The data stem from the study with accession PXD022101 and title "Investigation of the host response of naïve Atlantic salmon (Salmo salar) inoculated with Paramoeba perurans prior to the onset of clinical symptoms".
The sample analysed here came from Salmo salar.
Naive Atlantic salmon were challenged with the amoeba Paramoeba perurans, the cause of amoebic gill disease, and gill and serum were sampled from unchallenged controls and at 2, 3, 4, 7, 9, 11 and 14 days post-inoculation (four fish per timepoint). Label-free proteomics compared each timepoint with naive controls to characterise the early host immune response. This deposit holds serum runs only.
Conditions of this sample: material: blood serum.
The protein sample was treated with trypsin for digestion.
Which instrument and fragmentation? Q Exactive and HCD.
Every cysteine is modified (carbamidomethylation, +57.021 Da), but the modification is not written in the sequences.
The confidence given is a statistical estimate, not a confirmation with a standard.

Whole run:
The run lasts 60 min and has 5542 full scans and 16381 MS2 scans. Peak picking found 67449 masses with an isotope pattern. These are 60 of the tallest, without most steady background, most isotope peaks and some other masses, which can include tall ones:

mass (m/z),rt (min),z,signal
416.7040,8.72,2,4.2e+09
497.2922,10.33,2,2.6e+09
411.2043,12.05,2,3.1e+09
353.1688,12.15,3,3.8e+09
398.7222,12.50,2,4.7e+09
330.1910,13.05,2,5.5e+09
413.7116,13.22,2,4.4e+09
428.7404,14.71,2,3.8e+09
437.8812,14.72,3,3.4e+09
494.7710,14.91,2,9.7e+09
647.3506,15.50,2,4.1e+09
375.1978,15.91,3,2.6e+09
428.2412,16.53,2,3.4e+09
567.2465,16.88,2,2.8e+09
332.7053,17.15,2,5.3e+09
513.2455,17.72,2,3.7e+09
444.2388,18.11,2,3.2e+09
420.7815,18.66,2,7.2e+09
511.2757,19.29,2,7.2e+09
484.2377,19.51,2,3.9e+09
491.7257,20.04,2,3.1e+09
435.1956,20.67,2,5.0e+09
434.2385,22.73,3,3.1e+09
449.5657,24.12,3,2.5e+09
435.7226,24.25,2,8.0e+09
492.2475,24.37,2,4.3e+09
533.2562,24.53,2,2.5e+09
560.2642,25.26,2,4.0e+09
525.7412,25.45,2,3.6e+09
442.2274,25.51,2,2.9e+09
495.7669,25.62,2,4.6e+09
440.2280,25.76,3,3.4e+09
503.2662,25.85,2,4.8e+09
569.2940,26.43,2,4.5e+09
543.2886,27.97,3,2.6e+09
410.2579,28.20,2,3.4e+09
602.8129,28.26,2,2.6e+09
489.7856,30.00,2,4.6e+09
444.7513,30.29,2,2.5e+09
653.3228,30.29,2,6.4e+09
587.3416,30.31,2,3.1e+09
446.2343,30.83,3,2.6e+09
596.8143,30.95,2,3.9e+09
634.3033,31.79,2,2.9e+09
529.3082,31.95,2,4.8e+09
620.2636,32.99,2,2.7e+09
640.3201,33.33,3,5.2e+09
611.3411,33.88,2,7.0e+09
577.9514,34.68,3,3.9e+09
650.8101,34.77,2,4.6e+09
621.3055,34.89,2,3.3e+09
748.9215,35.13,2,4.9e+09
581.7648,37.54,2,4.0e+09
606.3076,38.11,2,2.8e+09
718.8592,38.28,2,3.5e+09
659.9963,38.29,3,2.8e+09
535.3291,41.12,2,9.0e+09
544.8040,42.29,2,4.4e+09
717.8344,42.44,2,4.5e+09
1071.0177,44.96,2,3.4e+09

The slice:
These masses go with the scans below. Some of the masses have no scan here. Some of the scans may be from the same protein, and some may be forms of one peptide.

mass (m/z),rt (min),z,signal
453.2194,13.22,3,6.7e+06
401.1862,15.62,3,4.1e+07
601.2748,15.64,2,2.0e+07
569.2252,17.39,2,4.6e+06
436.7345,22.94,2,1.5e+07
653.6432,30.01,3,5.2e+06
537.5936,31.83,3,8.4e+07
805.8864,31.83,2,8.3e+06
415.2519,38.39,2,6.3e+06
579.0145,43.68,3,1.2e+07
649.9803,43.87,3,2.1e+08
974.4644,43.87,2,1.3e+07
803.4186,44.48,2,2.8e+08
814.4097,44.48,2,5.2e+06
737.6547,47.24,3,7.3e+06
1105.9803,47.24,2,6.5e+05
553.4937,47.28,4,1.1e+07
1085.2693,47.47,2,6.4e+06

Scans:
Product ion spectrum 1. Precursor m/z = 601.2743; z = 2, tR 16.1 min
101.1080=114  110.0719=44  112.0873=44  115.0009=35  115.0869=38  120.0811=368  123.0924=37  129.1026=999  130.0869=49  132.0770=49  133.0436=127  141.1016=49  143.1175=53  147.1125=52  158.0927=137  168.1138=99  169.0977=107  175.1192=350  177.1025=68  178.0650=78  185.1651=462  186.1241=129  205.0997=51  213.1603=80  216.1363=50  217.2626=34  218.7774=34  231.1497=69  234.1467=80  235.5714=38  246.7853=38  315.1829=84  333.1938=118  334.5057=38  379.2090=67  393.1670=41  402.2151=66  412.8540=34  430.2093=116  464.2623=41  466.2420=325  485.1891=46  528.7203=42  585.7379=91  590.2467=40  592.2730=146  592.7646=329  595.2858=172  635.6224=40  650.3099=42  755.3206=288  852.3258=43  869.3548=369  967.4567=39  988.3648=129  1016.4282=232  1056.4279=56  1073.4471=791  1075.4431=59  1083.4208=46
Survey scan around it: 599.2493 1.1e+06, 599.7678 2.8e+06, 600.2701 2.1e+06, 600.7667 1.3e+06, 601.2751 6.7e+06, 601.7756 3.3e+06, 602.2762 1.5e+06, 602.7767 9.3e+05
Peak annotations: 175.1192 = y1; 379.2090 = y3; 466.2420 = y4; 595.2858 = y5; 755.3206 = y6; 869.3548 = y7; 1016.4282 = y8; 1073.4471 = y9; 186.1241 = b2; 333.1938 = b3; 158.0927 = y1-NH3; 852.3258 = y7-NH3; 1056.4279 = y9-NH3; 528.7203 = y9-NH3 2+; 168.1138 = b2-H2O; 169.0977 = b2-NH3; 315.1829 = b3-H2O; 430.2093 = b4-NH3; 590.2467 = b5-NH3; 101.1080 = a1; 592.2730 = precursor-H2O 2+; 592.7646 = precursor-NH3 2+; 177.1025 = int(GF-CO); 205.0997 = int(GF); 112.0873 = imm R-NH3; 120.0811 = imm F; 133.0436 = imm C(cam)
Putative peptide: KGFNCESGFR
Confidence: confident, 99%

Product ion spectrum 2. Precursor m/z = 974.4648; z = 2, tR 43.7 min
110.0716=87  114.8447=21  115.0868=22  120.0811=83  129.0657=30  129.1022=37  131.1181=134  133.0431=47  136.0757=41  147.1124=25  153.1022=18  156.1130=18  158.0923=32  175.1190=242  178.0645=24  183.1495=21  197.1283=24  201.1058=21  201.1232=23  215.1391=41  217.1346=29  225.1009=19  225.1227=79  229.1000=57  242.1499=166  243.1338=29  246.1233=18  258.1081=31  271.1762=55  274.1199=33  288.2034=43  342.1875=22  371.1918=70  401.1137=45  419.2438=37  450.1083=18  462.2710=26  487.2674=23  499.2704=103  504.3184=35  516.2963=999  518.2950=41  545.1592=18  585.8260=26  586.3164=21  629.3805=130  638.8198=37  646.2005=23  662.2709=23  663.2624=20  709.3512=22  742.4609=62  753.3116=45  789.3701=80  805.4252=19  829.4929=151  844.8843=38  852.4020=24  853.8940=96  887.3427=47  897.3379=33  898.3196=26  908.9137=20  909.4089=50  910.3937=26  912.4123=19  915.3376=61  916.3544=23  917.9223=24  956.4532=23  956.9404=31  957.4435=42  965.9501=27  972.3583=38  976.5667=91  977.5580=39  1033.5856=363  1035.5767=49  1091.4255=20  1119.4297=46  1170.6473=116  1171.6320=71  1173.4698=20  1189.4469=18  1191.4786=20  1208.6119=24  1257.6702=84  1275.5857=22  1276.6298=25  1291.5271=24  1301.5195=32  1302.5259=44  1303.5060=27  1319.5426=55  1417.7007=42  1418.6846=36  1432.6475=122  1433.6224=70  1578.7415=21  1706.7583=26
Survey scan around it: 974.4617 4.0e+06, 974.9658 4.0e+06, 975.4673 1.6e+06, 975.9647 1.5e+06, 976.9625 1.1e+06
Peak annotations: 175.1190 = y1; 288.2034 = y2; 419.2438 = y3; 516.2963 = y4; 629.3805 = y5; 742.4609 = y6; 829.4929 = y7; 976.5667 = y8; 1033.5856 = y9; 1170.6473 = y10; 585.8260 = y10 2+; 1257.6702 = y11; 1417.7007 = y12; 709.3512 = y12 2+; 789.3701 = y13 2+; 1706.7583 = y14; 853.8940 = y14 2+; 917.9223 = y15 2+; 242.1499 = b2; 371.1918 = b3; 915.3376 = b7; 972.3583 = b8; 1119.4297 = b9; 1319.5426 = b11; 1432.6475 = b12; 158.0923 = y1-NH3; 271.1762 = y2-NH3; 499.2704 = y4-NH3; 844.8843 = y14-H2O 2+; 908.9137 = y15-H2O 2+; 909.4089 = y15-NH3 2+; 225.1227 = b2-NH3; 897.3379 = b7-H2O; 898.3196 = b7-NH3; 1189.4469 = b10-NH3; 1301.5195 = b11-H2O; 1302.5259 = b11-NH3; 887.3427 = a7; 965.9501 = precursor-NH3 2+; 201.1058 = int(PM-CO); 201.1232 = int(SL); 229.1000 = int(PM); 258.1081 = int(QE); 450.1083 = int(ECC); 545.1592 = int(CCSH); 110.0716 = imm H; 120.0811 = imm F; 133.0431 = imm C(cam)
Putative peptide: LQECCSHGFSLIPMLR
Confidence: confident, 99%

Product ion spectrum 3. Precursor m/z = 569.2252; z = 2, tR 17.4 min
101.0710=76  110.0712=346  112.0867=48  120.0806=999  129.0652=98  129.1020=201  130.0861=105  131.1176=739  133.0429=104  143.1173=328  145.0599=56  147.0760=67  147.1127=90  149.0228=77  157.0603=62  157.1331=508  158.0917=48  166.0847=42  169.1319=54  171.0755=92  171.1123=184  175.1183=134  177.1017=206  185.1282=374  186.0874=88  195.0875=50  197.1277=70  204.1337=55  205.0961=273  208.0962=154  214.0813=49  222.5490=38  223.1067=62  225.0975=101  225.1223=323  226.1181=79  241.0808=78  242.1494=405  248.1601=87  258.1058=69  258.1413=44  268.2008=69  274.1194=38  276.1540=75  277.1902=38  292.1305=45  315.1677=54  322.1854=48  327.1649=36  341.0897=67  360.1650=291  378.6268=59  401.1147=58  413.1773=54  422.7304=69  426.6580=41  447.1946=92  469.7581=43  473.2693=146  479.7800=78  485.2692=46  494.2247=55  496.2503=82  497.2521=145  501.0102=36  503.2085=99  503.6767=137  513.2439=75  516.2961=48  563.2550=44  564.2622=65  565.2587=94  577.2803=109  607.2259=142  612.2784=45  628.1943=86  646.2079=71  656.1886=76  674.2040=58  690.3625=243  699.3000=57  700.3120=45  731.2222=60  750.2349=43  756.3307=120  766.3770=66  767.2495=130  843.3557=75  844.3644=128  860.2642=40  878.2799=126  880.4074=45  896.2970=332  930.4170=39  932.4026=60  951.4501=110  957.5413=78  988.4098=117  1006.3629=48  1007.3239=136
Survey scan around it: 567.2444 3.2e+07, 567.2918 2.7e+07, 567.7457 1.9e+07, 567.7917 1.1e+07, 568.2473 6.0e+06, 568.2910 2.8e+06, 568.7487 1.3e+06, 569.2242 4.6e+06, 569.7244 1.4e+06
Compared with scan 2, this peptide measures about 810.48 Da lighter. Recurring here: that scan's b2. Shifted by that mass: that scan's y8 to 166.0847 (y1 here), y9 to 223.1067 (y2 here), y10 to 360.1650 (y3 here), y11 to 447.1946 (y4 here), y12 to 607.2259 (y5 here).
Peak annotations: 166.0847 = y1; 223.1067 = y2; 360.1650 = y3; 447.1946 = y4; 607.2259 = y5; 767.2495 = y6; 896.2970 = y7; 242.1494 = b2; 205.0961 = y2-H2O; 878.2799 = y7-H2O; 1007.3239 = y8-NH3; 503.6767 = y8-H2O 2+; 225.1223 = b2-NH3; 101.0710 = imm Q; 110.0712 = imm H; 120.0806 = imm F; 133.0429 = imm C(cam)
Putative peptide: LQECCSHGF
Confidence: confident, 99%

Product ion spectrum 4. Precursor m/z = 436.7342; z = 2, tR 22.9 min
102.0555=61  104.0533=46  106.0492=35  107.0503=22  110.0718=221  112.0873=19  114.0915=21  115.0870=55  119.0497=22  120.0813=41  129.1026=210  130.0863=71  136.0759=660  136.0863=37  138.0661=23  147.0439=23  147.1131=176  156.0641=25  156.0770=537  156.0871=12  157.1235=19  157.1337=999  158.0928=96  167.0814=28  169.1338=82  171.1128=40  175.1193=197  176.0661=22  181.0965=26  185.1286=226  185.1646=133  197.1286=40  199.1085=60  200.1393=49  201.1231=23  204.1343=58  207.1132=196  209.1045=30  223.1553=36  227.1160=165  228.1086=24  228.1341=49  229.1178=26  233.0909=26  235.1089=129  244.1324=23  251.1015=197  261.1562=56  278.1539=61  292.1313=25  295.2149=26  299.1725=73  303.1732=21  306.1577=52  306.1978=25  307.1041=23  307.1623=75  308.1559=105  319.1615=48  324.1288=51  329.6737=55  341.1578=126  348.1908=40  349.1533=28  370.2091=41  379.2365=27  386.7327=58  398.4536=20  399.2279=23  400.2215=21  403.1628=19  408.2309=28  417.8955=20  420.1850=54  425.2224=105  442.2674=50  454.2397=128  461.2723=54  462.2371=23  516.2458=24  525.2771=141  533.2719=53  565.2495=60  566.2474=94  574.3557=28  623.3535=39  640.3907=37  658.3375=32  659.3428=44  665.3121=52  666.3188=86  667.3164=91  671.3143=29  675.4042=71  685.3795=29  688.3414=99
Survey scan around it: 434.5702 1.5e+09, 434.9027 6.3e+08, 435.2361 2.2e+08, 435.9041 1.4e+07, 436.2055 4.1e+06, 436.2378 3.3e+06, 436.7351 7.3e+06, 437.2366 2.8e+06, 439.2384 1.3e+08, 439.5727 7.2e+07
Peak annotations: 156.0770 = y1; 227.1160 = y2; 341.1578 = y3; 454.2397 = y4; 525.2771 = y5; 688.3414 = y6; 185.1286 = b2; 348.1908 = b3; 138.0661 = y1-H2O; 209.1045 = y2-H2O; 324.1288 = y3-NH3; 671.3143 = y6-NH3; 157.1337 = a2; 200.1393 = int(LN-CO); 207.1132 = int(YA-CO); 228.1341 = int(LN); 235.1089 = int(YA); 299.1725 = int(ALN); 370.2091 = int(ALNA); 462.2371 = int(YALN); 110.0718 = imm H; 136.0759 = imm Y
Putative peptide: AIYALNAH
Confidence: confident, 99%

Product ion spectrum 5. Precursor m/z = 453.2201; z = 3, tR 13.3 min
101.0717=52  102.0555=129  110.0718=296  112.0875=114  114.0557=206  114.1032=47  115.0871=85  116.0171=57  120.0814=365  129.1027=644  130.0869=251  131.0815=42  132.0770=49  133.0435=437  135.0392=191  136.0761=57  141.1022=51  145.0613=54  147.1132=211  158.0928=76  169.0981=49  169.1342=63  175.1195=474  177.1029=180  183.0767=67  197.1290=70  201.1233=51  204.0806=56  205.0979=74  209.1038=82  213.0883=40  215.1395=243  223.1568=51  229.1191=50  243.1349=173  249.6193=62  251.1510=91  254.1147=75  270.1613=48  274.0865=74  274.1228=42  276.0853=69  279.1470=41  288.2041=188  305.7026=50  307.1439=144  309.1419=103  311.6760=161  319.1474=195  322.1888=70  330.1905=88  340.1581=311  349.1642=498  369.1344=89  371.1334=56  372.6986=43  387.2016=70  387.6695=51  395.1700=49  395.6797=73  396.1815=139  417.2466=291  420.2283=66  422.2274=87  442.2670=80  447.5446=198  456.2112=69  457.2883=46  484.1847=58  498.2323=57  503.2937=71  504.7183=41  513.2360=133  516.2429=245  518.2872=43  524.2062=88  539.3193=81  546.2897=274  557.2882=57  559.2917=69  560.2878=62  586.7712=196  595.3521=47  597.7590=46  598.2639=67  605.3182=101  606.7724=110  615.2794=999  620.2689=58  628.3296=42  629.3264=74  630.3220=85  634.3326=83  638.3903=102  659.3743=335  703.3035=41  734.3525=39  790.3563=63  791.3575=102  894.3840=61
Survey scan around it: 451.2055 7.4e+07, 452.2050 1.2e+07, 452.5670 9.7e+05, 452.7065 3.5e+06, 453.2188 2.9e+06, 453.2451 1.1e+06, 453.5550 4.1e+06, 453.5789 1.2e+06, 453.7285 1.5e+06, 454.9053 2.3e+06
Peak annotations: 175.1195 = y1; 311.6760 = y5 2+; 456.2112 = y7 2+; 513.2360 = y8 2+; 586.7712 = y9 2+; 615.2794 = y10 2+; 158.0928 = y1-NH3; 518.2872 = y4-NH3; 605.3182 = y5-NH3; 734.3525 = y6-NH3; 894.3840 = y7-NH3; 504.7183 = y8-NH3 2+; 606.7724 = y10-NH3 2+; 169.0981 = b2-NH3; 447.5446 = precursor-NH3 3+; 102.0555 = imm E; 112.0875 = imm R-NH3; 120.0814 = imm F; 133.0435 = imm C(cam)
Putative peptide: KGFNCESGFRR
Confidence: confident, 99%

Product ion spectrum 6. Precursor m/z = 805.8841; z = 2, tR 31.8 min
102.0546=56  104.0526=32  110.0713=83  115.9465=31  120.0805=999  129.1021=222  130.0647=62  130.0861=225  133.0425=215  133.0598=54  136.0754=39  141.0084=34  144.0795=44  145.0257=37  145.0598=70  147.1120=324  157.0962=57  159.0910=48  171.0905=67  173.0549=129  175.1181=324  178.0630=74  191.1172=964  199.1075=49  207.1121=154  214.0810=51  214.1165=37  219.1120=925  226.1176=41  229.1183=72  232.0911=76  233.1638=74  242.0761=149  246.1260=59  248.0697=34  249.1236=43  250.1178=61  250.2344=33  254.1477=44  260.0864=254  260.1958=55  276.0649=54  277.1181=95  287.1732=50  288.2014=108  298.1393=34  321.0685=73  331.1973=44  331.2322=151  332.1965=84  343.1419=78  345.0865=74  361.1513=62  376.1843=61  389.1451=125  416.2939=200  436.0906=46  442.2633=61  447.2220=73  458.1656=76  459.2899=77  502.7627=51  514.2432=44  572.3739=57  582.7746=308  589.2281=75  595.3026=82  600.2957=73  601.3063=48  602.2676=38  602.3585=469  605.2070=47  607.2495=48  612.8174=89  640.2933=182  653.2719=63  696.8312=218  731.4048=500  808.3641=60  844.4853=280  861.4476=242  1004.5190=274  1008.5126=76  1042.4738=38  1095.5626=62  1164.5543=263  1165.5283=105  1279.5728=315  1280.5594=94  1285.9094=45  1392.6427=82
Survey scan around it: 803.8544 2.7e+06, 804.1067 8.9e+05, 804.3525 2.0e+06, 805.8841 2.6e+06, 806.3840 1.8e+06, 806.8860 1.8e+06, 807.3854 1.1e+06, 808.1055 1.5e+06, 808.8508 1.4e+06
Peak annotations: 175.1181 = y1; 288.2014 = y2; 416.2939 = y3; 602.3585 = y5; 731.4048 = y6; 844.4853 = y7; 1004.5190 = y8; 502.7627 = y8 2+; 1164.5543 = y9; 582.7746 = y9 2+; 1279.5728 = y10; 640.2933 = y10 2+; 1392.6427 = y11; 696.8312 = y11 2+; 219.1120 = b2; 332.1965 = b3; 447.2220 = b4; 607.2495 = b5; 653.2719 = b11-H2O 2+; 191.1172 = a2; 229.1183 = int(LD); 248.0697 = int(DC-CO); 276.0649 = int(DC); 321.0685 = int(CC); 376.1843 = int(FLD); 389.1451 = int(LDC); 436.0906 = int(DCC); 102.0546 = imm E; 120.0805 = imm F; 133.0425 = imm C(cam)
Putative peptide: AFLDCCIEGEKLR
Confidence: confident, 99%

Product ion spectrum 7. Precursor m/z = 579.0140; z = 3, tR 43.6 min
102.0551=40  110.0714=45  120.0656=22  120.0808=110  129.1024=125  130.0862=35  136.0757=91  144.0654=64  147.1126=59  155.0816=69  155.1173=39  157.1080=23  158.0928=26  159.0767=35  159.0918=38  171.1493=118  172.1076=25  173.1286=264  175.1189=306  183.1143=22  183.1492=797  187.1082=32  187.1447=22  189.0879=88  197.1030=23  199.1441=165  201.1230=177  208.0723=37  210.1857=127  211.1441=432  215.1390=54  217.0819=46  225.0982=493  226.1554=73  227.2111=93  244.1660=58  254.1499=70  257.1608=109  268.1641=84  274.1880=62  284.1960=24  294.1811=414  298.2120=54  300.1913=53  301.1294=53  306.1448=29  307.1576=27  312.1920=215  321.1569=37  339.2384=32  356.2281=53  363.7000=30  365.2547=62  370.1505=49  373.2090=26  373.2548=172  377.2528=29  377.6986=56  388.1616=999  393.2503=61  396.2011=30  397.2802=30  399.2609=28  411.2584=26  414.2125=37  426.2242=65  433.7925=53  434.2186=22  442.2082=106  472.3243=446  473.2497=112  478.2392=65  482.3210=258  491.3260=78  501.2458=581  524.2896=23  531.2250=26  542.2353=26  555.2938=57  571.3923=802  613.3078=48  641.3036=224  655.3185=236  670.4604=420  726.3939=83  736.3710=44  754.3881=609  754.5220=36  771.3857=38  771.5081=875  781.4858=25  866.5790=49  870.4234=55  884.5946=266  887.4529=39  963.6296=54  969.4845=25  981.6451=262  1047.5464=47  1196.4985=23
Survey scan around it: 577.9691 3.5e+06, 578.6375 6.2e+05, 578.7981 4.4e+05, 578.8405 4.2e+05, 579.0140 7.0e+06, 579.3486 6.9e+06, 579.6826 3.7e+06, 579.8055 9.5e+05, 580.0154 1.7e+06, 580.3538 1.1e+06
Peak annotations: 175.1189 = y1; 274.1880 = y2; 373.2548 = y3; 472.3243 = y4; 571.3923 = y5; 670.4604 = y6; 771.5081 = y7; 884.5946 = y8; 981.6451 = y9; 491.3260 = y9 2+; 225.0982 = b2; 388.1616 = b3; 501.2458 = b4; 655.3185 = b6; 754.3881 = b7; 377.6986 = b7 2+; 426.2242 = b8 2+; 157.1080 = y1-H2O; 158.0928 = y1-NH3; 257.1608 = y2-NH3; 356.2281 = y3-NH3; 377.2528 = y7-H2O 2+; 866.5790 = y8-H2O; 433.7925 = y8-H2O 2+; 963.6296 = y9-H2O; 482.3210 = y9-H2O 2+; 370.1505 = b3-H2O; 736.3710 = b7-H2O; 524.2896 = b10-H2O 2+; 197.1030 = a2; 473.2497 = a4; 726.3939 = a7; 155.0816 = int(PG); 171.1493 = int(VV-CO); 173.1286 = int(TV-CO); 183.1143 = int(TV-H2O); 183.1492 = int(IP-CO); 187.1447 = int(LT-CO); 199.1441 = int(VV); 201.1230 = int(TV); 211.1441 = int(IP); 215.1390 = int(LT); 254.1499 = int(PGV); 268.1641 = int(IPG); 294.1811 = int(PLT-H2O); 298.2120 = int(VVV); 300.1913 = int(TVV); 301.1294 = int(HY); 312.1920 = int(PLT); 397.2802 = int(VVVV); 399.2609 = int(TVVV); 411.2584 = int(VPLT); 414.2125 = int(HYI); 110.0714 = imm H; 136.0757 = imm Y
Putative peptide: SHYIPGVPLTVVVVVR
Confidence: confident, 99%

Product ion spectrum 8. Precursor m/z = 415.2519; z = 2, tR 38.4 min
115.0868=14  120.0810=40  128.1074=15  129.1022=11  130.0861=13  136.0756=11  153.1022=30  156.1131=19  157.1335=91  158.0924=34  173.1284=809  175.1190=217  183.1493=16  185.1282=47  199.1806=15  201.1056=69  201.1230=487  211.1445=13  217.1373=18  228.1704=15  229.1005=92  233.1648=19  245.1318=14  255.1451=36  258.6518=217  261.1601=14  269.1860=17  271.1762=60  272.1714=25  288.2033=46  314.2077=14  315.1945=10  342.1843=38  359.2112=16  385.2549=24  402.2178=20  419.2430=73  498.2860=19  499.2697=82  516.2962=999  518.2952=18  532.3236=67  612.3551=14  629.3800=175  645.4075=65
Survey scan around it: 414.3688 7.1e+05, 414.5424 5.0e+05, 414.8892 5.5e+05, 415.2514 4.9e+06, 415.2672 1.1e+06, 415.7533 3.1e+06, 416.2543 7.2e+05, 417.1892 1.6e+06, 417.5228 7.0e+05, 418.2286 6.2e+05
Compared with scan 2, this peptide measures about 1118.43 Da lighter. Recurring here: that scan's y1, y2, y3, y4 and y5. Shifted by that mass: that scan's b11 to 201.1230 (b2 here).
Peak annotations: 175.1190 = y1; 288.2033 = y2; 419.2430 = y3; 516.2962 = y4; 258.6518 = y4 2+; 629.3800 = y5; 315.1945 = y5 2+; 201.1230 = b2; 314.2077 = b3; 158.0924 = y1-NH3; 271.1762 = y2-NH3; 402.2178 = y3-NH3; 498.2860 = y4-H2O; 499.2697 = y4-NH3; 612.3551 = y5-NH3; 173.1284 = a2; 183.1493 = int(IP-CO); 201.1056 = int(PM-CO); 211.1445 = int(IP); 217.1373 = int(ML-CO); 229.1005 = int(PM); 245.1318 = int(ML); 342.1843 = int(IPM)
Putative peptide: SLIPMLR
Confidence: confident, 99%

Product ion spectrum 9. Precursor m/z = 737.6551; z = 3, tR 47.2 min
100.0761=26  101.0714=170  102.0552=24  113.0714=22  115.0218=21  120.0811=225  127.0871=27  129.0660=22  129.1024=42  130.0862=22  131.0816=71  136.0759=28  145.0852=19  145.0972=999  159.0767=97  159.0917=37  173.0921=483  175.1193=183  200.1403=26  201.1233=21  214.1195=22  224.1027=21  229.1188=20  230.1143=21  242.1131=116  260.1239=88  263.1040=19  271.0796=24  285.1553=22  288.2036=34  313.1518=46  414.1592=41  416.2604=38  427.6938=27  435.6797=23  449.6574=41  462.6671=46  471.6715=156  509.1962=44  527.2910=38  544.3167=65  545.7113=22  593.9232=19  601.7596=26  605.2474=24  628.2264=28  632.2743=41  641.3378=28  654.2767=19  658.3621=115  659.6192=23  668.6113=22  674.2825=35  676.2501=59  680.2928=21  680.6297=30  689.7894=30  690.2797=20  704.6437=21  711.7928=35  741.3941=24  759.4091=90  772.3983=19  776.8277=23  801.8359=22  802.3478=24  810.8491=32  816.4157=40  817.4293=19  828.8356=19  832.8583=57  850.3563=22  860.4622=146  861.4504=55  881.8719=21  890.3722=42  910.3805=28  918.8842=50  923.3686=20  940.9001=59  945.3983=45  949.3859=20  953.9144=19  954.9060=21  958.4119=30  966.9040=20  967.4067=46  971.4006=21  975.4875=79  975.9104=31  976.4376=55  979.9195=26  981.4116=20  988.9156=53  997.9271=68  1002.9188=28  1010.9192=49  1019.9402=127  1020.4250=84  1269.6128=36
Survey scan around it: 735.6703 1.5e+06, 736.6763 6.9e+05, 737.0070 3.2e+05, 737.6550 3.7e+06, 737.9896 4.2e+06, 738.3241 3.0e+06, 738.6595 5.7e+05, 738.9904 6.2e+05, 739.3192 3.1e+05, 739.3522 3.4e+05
Peak annotations: 175.1193 = y1; 288.2036 = y2; 416.2604 = y3; 544.3167 = y4; 658.3621 = y5; 759.4091 = y6; 860.4622 = y7; 975.4875 = y8; 1269.6128 = y10; 711.7928 = y11 2+; 832.8583 = y13 2+; 890.3722 = y14 2+; 940.9001 = y15 2+; 976.4376 = y16 2+; 1019.9402 = y17 2+; 680.2928 = y17 3+; 173.0921 = b2; 260.1239 = b3; 527.2910 = y4-NH3; 641.3378 = y5-NH3; 741.3941 = y6-H2O; 881.8719 = y14-NH3 2+; 967.4067 = y16-H2O 2+; 1010.9192 = y17-H2O 2+; 242.1131 = b3-H2O; 313.1518 = b4-H2O; 145.0972 = a2; 131.0816 = int(AS-CO); 159.0767 = int(AS); 201.1233 = int(DI-CO); 229.1188 = int(DI); 230.1143 = int(ASA); 263.1040 = int(FD); 101.0714 = imm Q; 102.0552 = imm E; 120.0811 = imm F; 680.6297 = y17 3+ isotope
Putative peptide: TASATDIEDFFDTTNQQIR with a calcium ion in place of two protons (+37.947 Da); the site is not settled
Confidence: probable, 90%

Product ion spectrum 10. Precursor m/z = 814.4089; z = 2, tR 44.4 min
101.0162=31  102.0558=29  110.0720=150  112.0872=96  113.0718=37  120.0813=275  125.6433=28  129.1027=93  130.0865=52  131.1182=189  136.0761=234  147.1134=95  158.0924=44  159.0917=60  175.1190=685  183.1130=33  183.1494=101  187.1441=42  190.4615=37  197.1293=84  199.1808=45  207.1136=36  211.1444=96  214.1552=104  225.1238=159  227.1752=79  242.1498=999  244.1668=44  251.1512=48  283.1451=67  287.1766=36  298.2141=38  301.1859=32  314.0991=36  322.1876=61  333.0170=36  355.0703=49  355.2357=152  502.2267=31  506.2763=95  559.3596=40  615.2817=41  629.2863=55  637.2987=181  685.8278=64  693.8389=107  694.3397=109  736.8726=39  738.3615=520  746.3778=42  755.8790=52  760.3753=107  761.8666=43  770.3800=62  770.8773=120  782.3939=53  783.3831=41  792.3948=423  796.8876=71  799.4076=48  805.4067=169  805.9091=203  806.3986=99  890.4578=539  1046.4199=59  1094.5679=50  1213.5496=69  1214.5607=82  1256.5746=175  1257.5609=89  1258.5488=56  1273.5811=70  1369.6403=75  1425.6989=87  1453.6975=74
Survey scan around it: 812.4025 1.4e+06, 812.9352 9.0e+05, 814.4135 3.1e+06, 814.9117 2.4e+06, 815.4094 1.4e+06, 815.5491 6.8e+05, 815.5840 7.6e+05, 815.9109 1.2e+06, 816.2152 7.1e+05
Peak annotations: 175.1190 = y1; 322.1876 = y2; 506.2763 = y4; 738.3615 = y6; 1273.5811 = y11; 637.2987 = y11 2+; 693.8389 = y12 2+; 242.1498 = b2; 355.2357 = b3; 890.4578 = b8; 1453.6975 = b13; 158.0924 = y1-NH3; 1046.4199 = y9-NH3; 1256.5746 = y11-NH3; 1369.6403 = y12-NH3; 225.1238 = b2-NH3; 214.1552 = a2; 1425.6989 = a13; 805.4067 = precursor-H2O 2+; 805.9091 = precursor-NH3 2+; 183.1494 = int(LP-CO); 211.1444 = int(LP); 112.0872 = imm R-NH3; 120.0813 = imm F; 694.3397 = y12 2+ isotope
Putative peptide: IQLPITSDMTPSFR + a sodium ion in place of a proton (+21.982 Da) (site open)
Confidence: possible, 40%

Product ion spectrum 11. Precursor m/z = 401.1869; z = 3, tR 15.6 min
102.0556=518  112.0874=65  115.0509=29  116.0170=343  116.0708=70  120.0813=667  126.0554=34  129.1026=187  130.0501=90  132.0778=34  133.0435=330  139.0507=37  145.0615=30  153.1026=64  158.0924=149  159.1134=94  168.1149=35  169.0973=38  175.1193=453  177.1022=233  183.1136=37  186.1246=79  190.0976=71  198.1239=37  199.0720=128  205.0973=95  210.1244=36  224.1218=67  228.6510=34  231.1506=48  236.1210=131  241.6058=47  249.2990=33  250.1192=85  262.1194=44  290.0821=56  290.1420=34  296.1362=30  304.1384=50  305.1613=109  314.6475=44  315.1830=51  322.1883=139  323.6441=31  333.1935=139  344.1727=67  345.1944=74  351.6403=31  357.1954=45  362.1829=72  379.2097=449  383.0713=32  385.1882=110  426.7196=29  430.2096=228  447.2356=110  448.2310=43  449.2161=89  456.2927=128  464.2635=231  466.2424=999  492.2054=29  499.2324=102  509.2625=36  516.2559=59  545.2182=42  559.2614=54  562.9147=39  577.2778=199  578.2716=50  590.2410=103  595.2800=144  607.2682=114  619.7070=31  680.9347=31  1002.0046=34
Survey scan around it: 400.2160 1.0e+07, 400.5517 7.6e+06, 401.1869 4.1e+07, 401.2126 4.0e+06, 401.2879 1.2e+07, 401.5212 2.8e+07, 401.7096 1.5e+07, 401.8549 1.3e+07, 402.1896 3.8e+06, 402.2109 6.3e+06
Same neutral mass as scan 1, at another charge and at about the same time. Recurring here: that scan's b2, b3, y1, y3, y4 and y5.
Peak annotations: 175.1193 = y1; 322.1883 = y2; 379.2097 = y3; 466.2424 = y4; 595.2800 = y5; 186.1246 = b2; 333.1935 = b3; 447.2356 = b4; 224.1218 = b4 2+; 607.2682 = b5; 304.1384 = b5 2+; 158.0924 = y1-NH3; 305.1613 = y2-NH3; 362.1829 = y3-NH3; 448.2310 = y4-H2O; 449.2161 = y4-NH3; 577.2778 = y5-H2O; 168.1149 = b2-H2O; 169.0973 = b2-NH3; 315.1830 = b3-H2O; 430.2096 = b4-NH3; 590.2410 = b5-NH3; 145.0615 = int(SG); 177.1022 = int(GF-CO); 205.0973 = int(GF); 262.1194 = int(FN); 290.0821 = int(CE); 102.0556 = imm E; 112.0874 = imm R-NH3; 120.0813 = imm F; 133.0435 = imm C(cam)
Putative peptide: KGFNCESGFR
Confidence: confident, 99%

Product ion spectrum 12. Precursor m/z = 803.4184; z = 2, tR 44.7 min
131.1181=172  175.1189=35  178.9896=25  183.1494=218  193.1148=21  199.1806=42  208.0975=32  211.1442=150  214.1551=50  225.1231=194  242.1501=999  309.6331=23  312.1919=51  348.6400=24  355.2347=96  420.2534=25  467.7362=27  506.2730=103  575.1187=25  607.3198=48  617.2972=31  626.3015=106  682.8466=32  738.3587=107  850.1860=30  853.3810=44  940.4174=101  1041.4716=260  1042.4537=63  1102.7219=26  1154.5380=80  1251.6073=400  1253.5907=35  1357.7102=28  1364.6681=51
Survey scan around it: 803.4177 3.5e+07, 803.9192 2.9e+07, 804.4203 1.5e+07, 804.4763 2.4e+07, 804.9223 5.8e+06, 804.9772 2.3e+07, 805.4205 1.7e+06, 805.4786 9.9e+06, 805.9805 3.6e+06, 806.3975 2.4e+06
Peak annotations: 175.1189 = y1; 506.2730 = y4; 607.3198 = y5; 738.3587 = y6; 853.3810 = y7; 940.4174 = y8; 1041.4716 = y9; 1154.5380 = y10; 1251.6073 = y11; 626.3015 = y11 2+; 1364.6681 = y12; 682.8466 = y12 2+; 242.1501 = b2; 355.2347 = b3; 617.2972 = y11-H2O 2+; 225.1231 = b2-NH3; 214.1551 = a2; 183.1494 = int(LP-CO); 211.1442 = int(LP); 312.1919 = int(PIT)
Putative peptide: IQLPITSDMTPSFR
Confidence: confident, 99%

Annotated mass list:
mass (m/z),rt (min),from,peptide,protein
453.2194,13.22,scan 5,KGFNCESGFRR,Complement C4 (A0ABM3EVL7)
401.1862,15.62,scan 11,KGFNCESGFR,Complement C4 (A0ABM3EVL7)
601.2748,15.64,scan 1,KGFNCESGFR,Complement C4 (A0ABM3EVL7)
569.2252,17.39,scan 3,LQECCSHGF,Complement C4 (A0ABM3EVL7)
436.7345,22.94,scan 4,AIYALNAH,Complement C4 (A0ABM3EVL7)
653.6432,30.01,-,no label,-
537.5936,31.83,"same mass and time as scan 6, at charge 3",AFLDCCIEGEKLR,Complement C4 (A0ABM3EVL7)
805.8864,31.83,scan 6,AFLDCCIEGEKLR,Complement C4 (A0ABM3EVL7)
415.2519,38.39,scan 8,SLIPMLR,Complement C4 (A0ABM3EVL7)
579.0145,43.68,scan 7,SHYIPGVPLTVVVVVR,Complement C4 (A0ABM3EVL7)
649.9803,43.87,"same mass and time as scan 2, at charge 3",LQECCSHGFSLIPMLR,Complement C4 (A0ABM3EVL7)
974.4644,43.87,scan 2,LQECCSHGFSLIPMLR,Complement C4 (A0ABM3EVL7)
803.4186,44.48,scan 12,IQLPITSDMTPSFR,Complement C4 (A0ABM3EVL7)
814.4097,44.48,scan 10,IQLPITSDMTPSFR with a sodium ion in place of a proton (+21.982 Da); the site is not settled (only a guess),"Complement C4 (A0ABM3EVL7), if the peptide is right"
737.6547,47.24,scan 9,TASATDIEDFFDTTNQQIR + a calcium ion in place of two protons (+37.947 Da) (site open),Complement C4 (A0ABM3EVL7)
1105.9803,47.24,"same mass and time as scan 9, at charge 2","TASATDIEDFFDTTNQQIR, carrying a calcium ion in place of two protons (+37.947 Da) at an undetermined site",Complement C4 (A0ABM3EVL7)
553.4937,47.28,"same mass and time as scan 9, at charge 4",TASATDIEDFFDTTNQQIR with a calcium ion in place of two protons (+37.947 Da); the site is not settled,Complement C4 (A0ABM3EVL7)
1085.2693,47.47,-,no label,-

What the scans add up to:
- Scans 1, 2, 3, 4, 5, 6, 7, 8, 9, 11 and 12: 10 peptides of Complement C4 (LOC106573398, A0ABM3EVL7). These scans cover residues 369-384, 512-525, 589-596, 646-656, 679-694, 715-727 and 742-760 of its 1724 residues. Scan 10 may belong here too.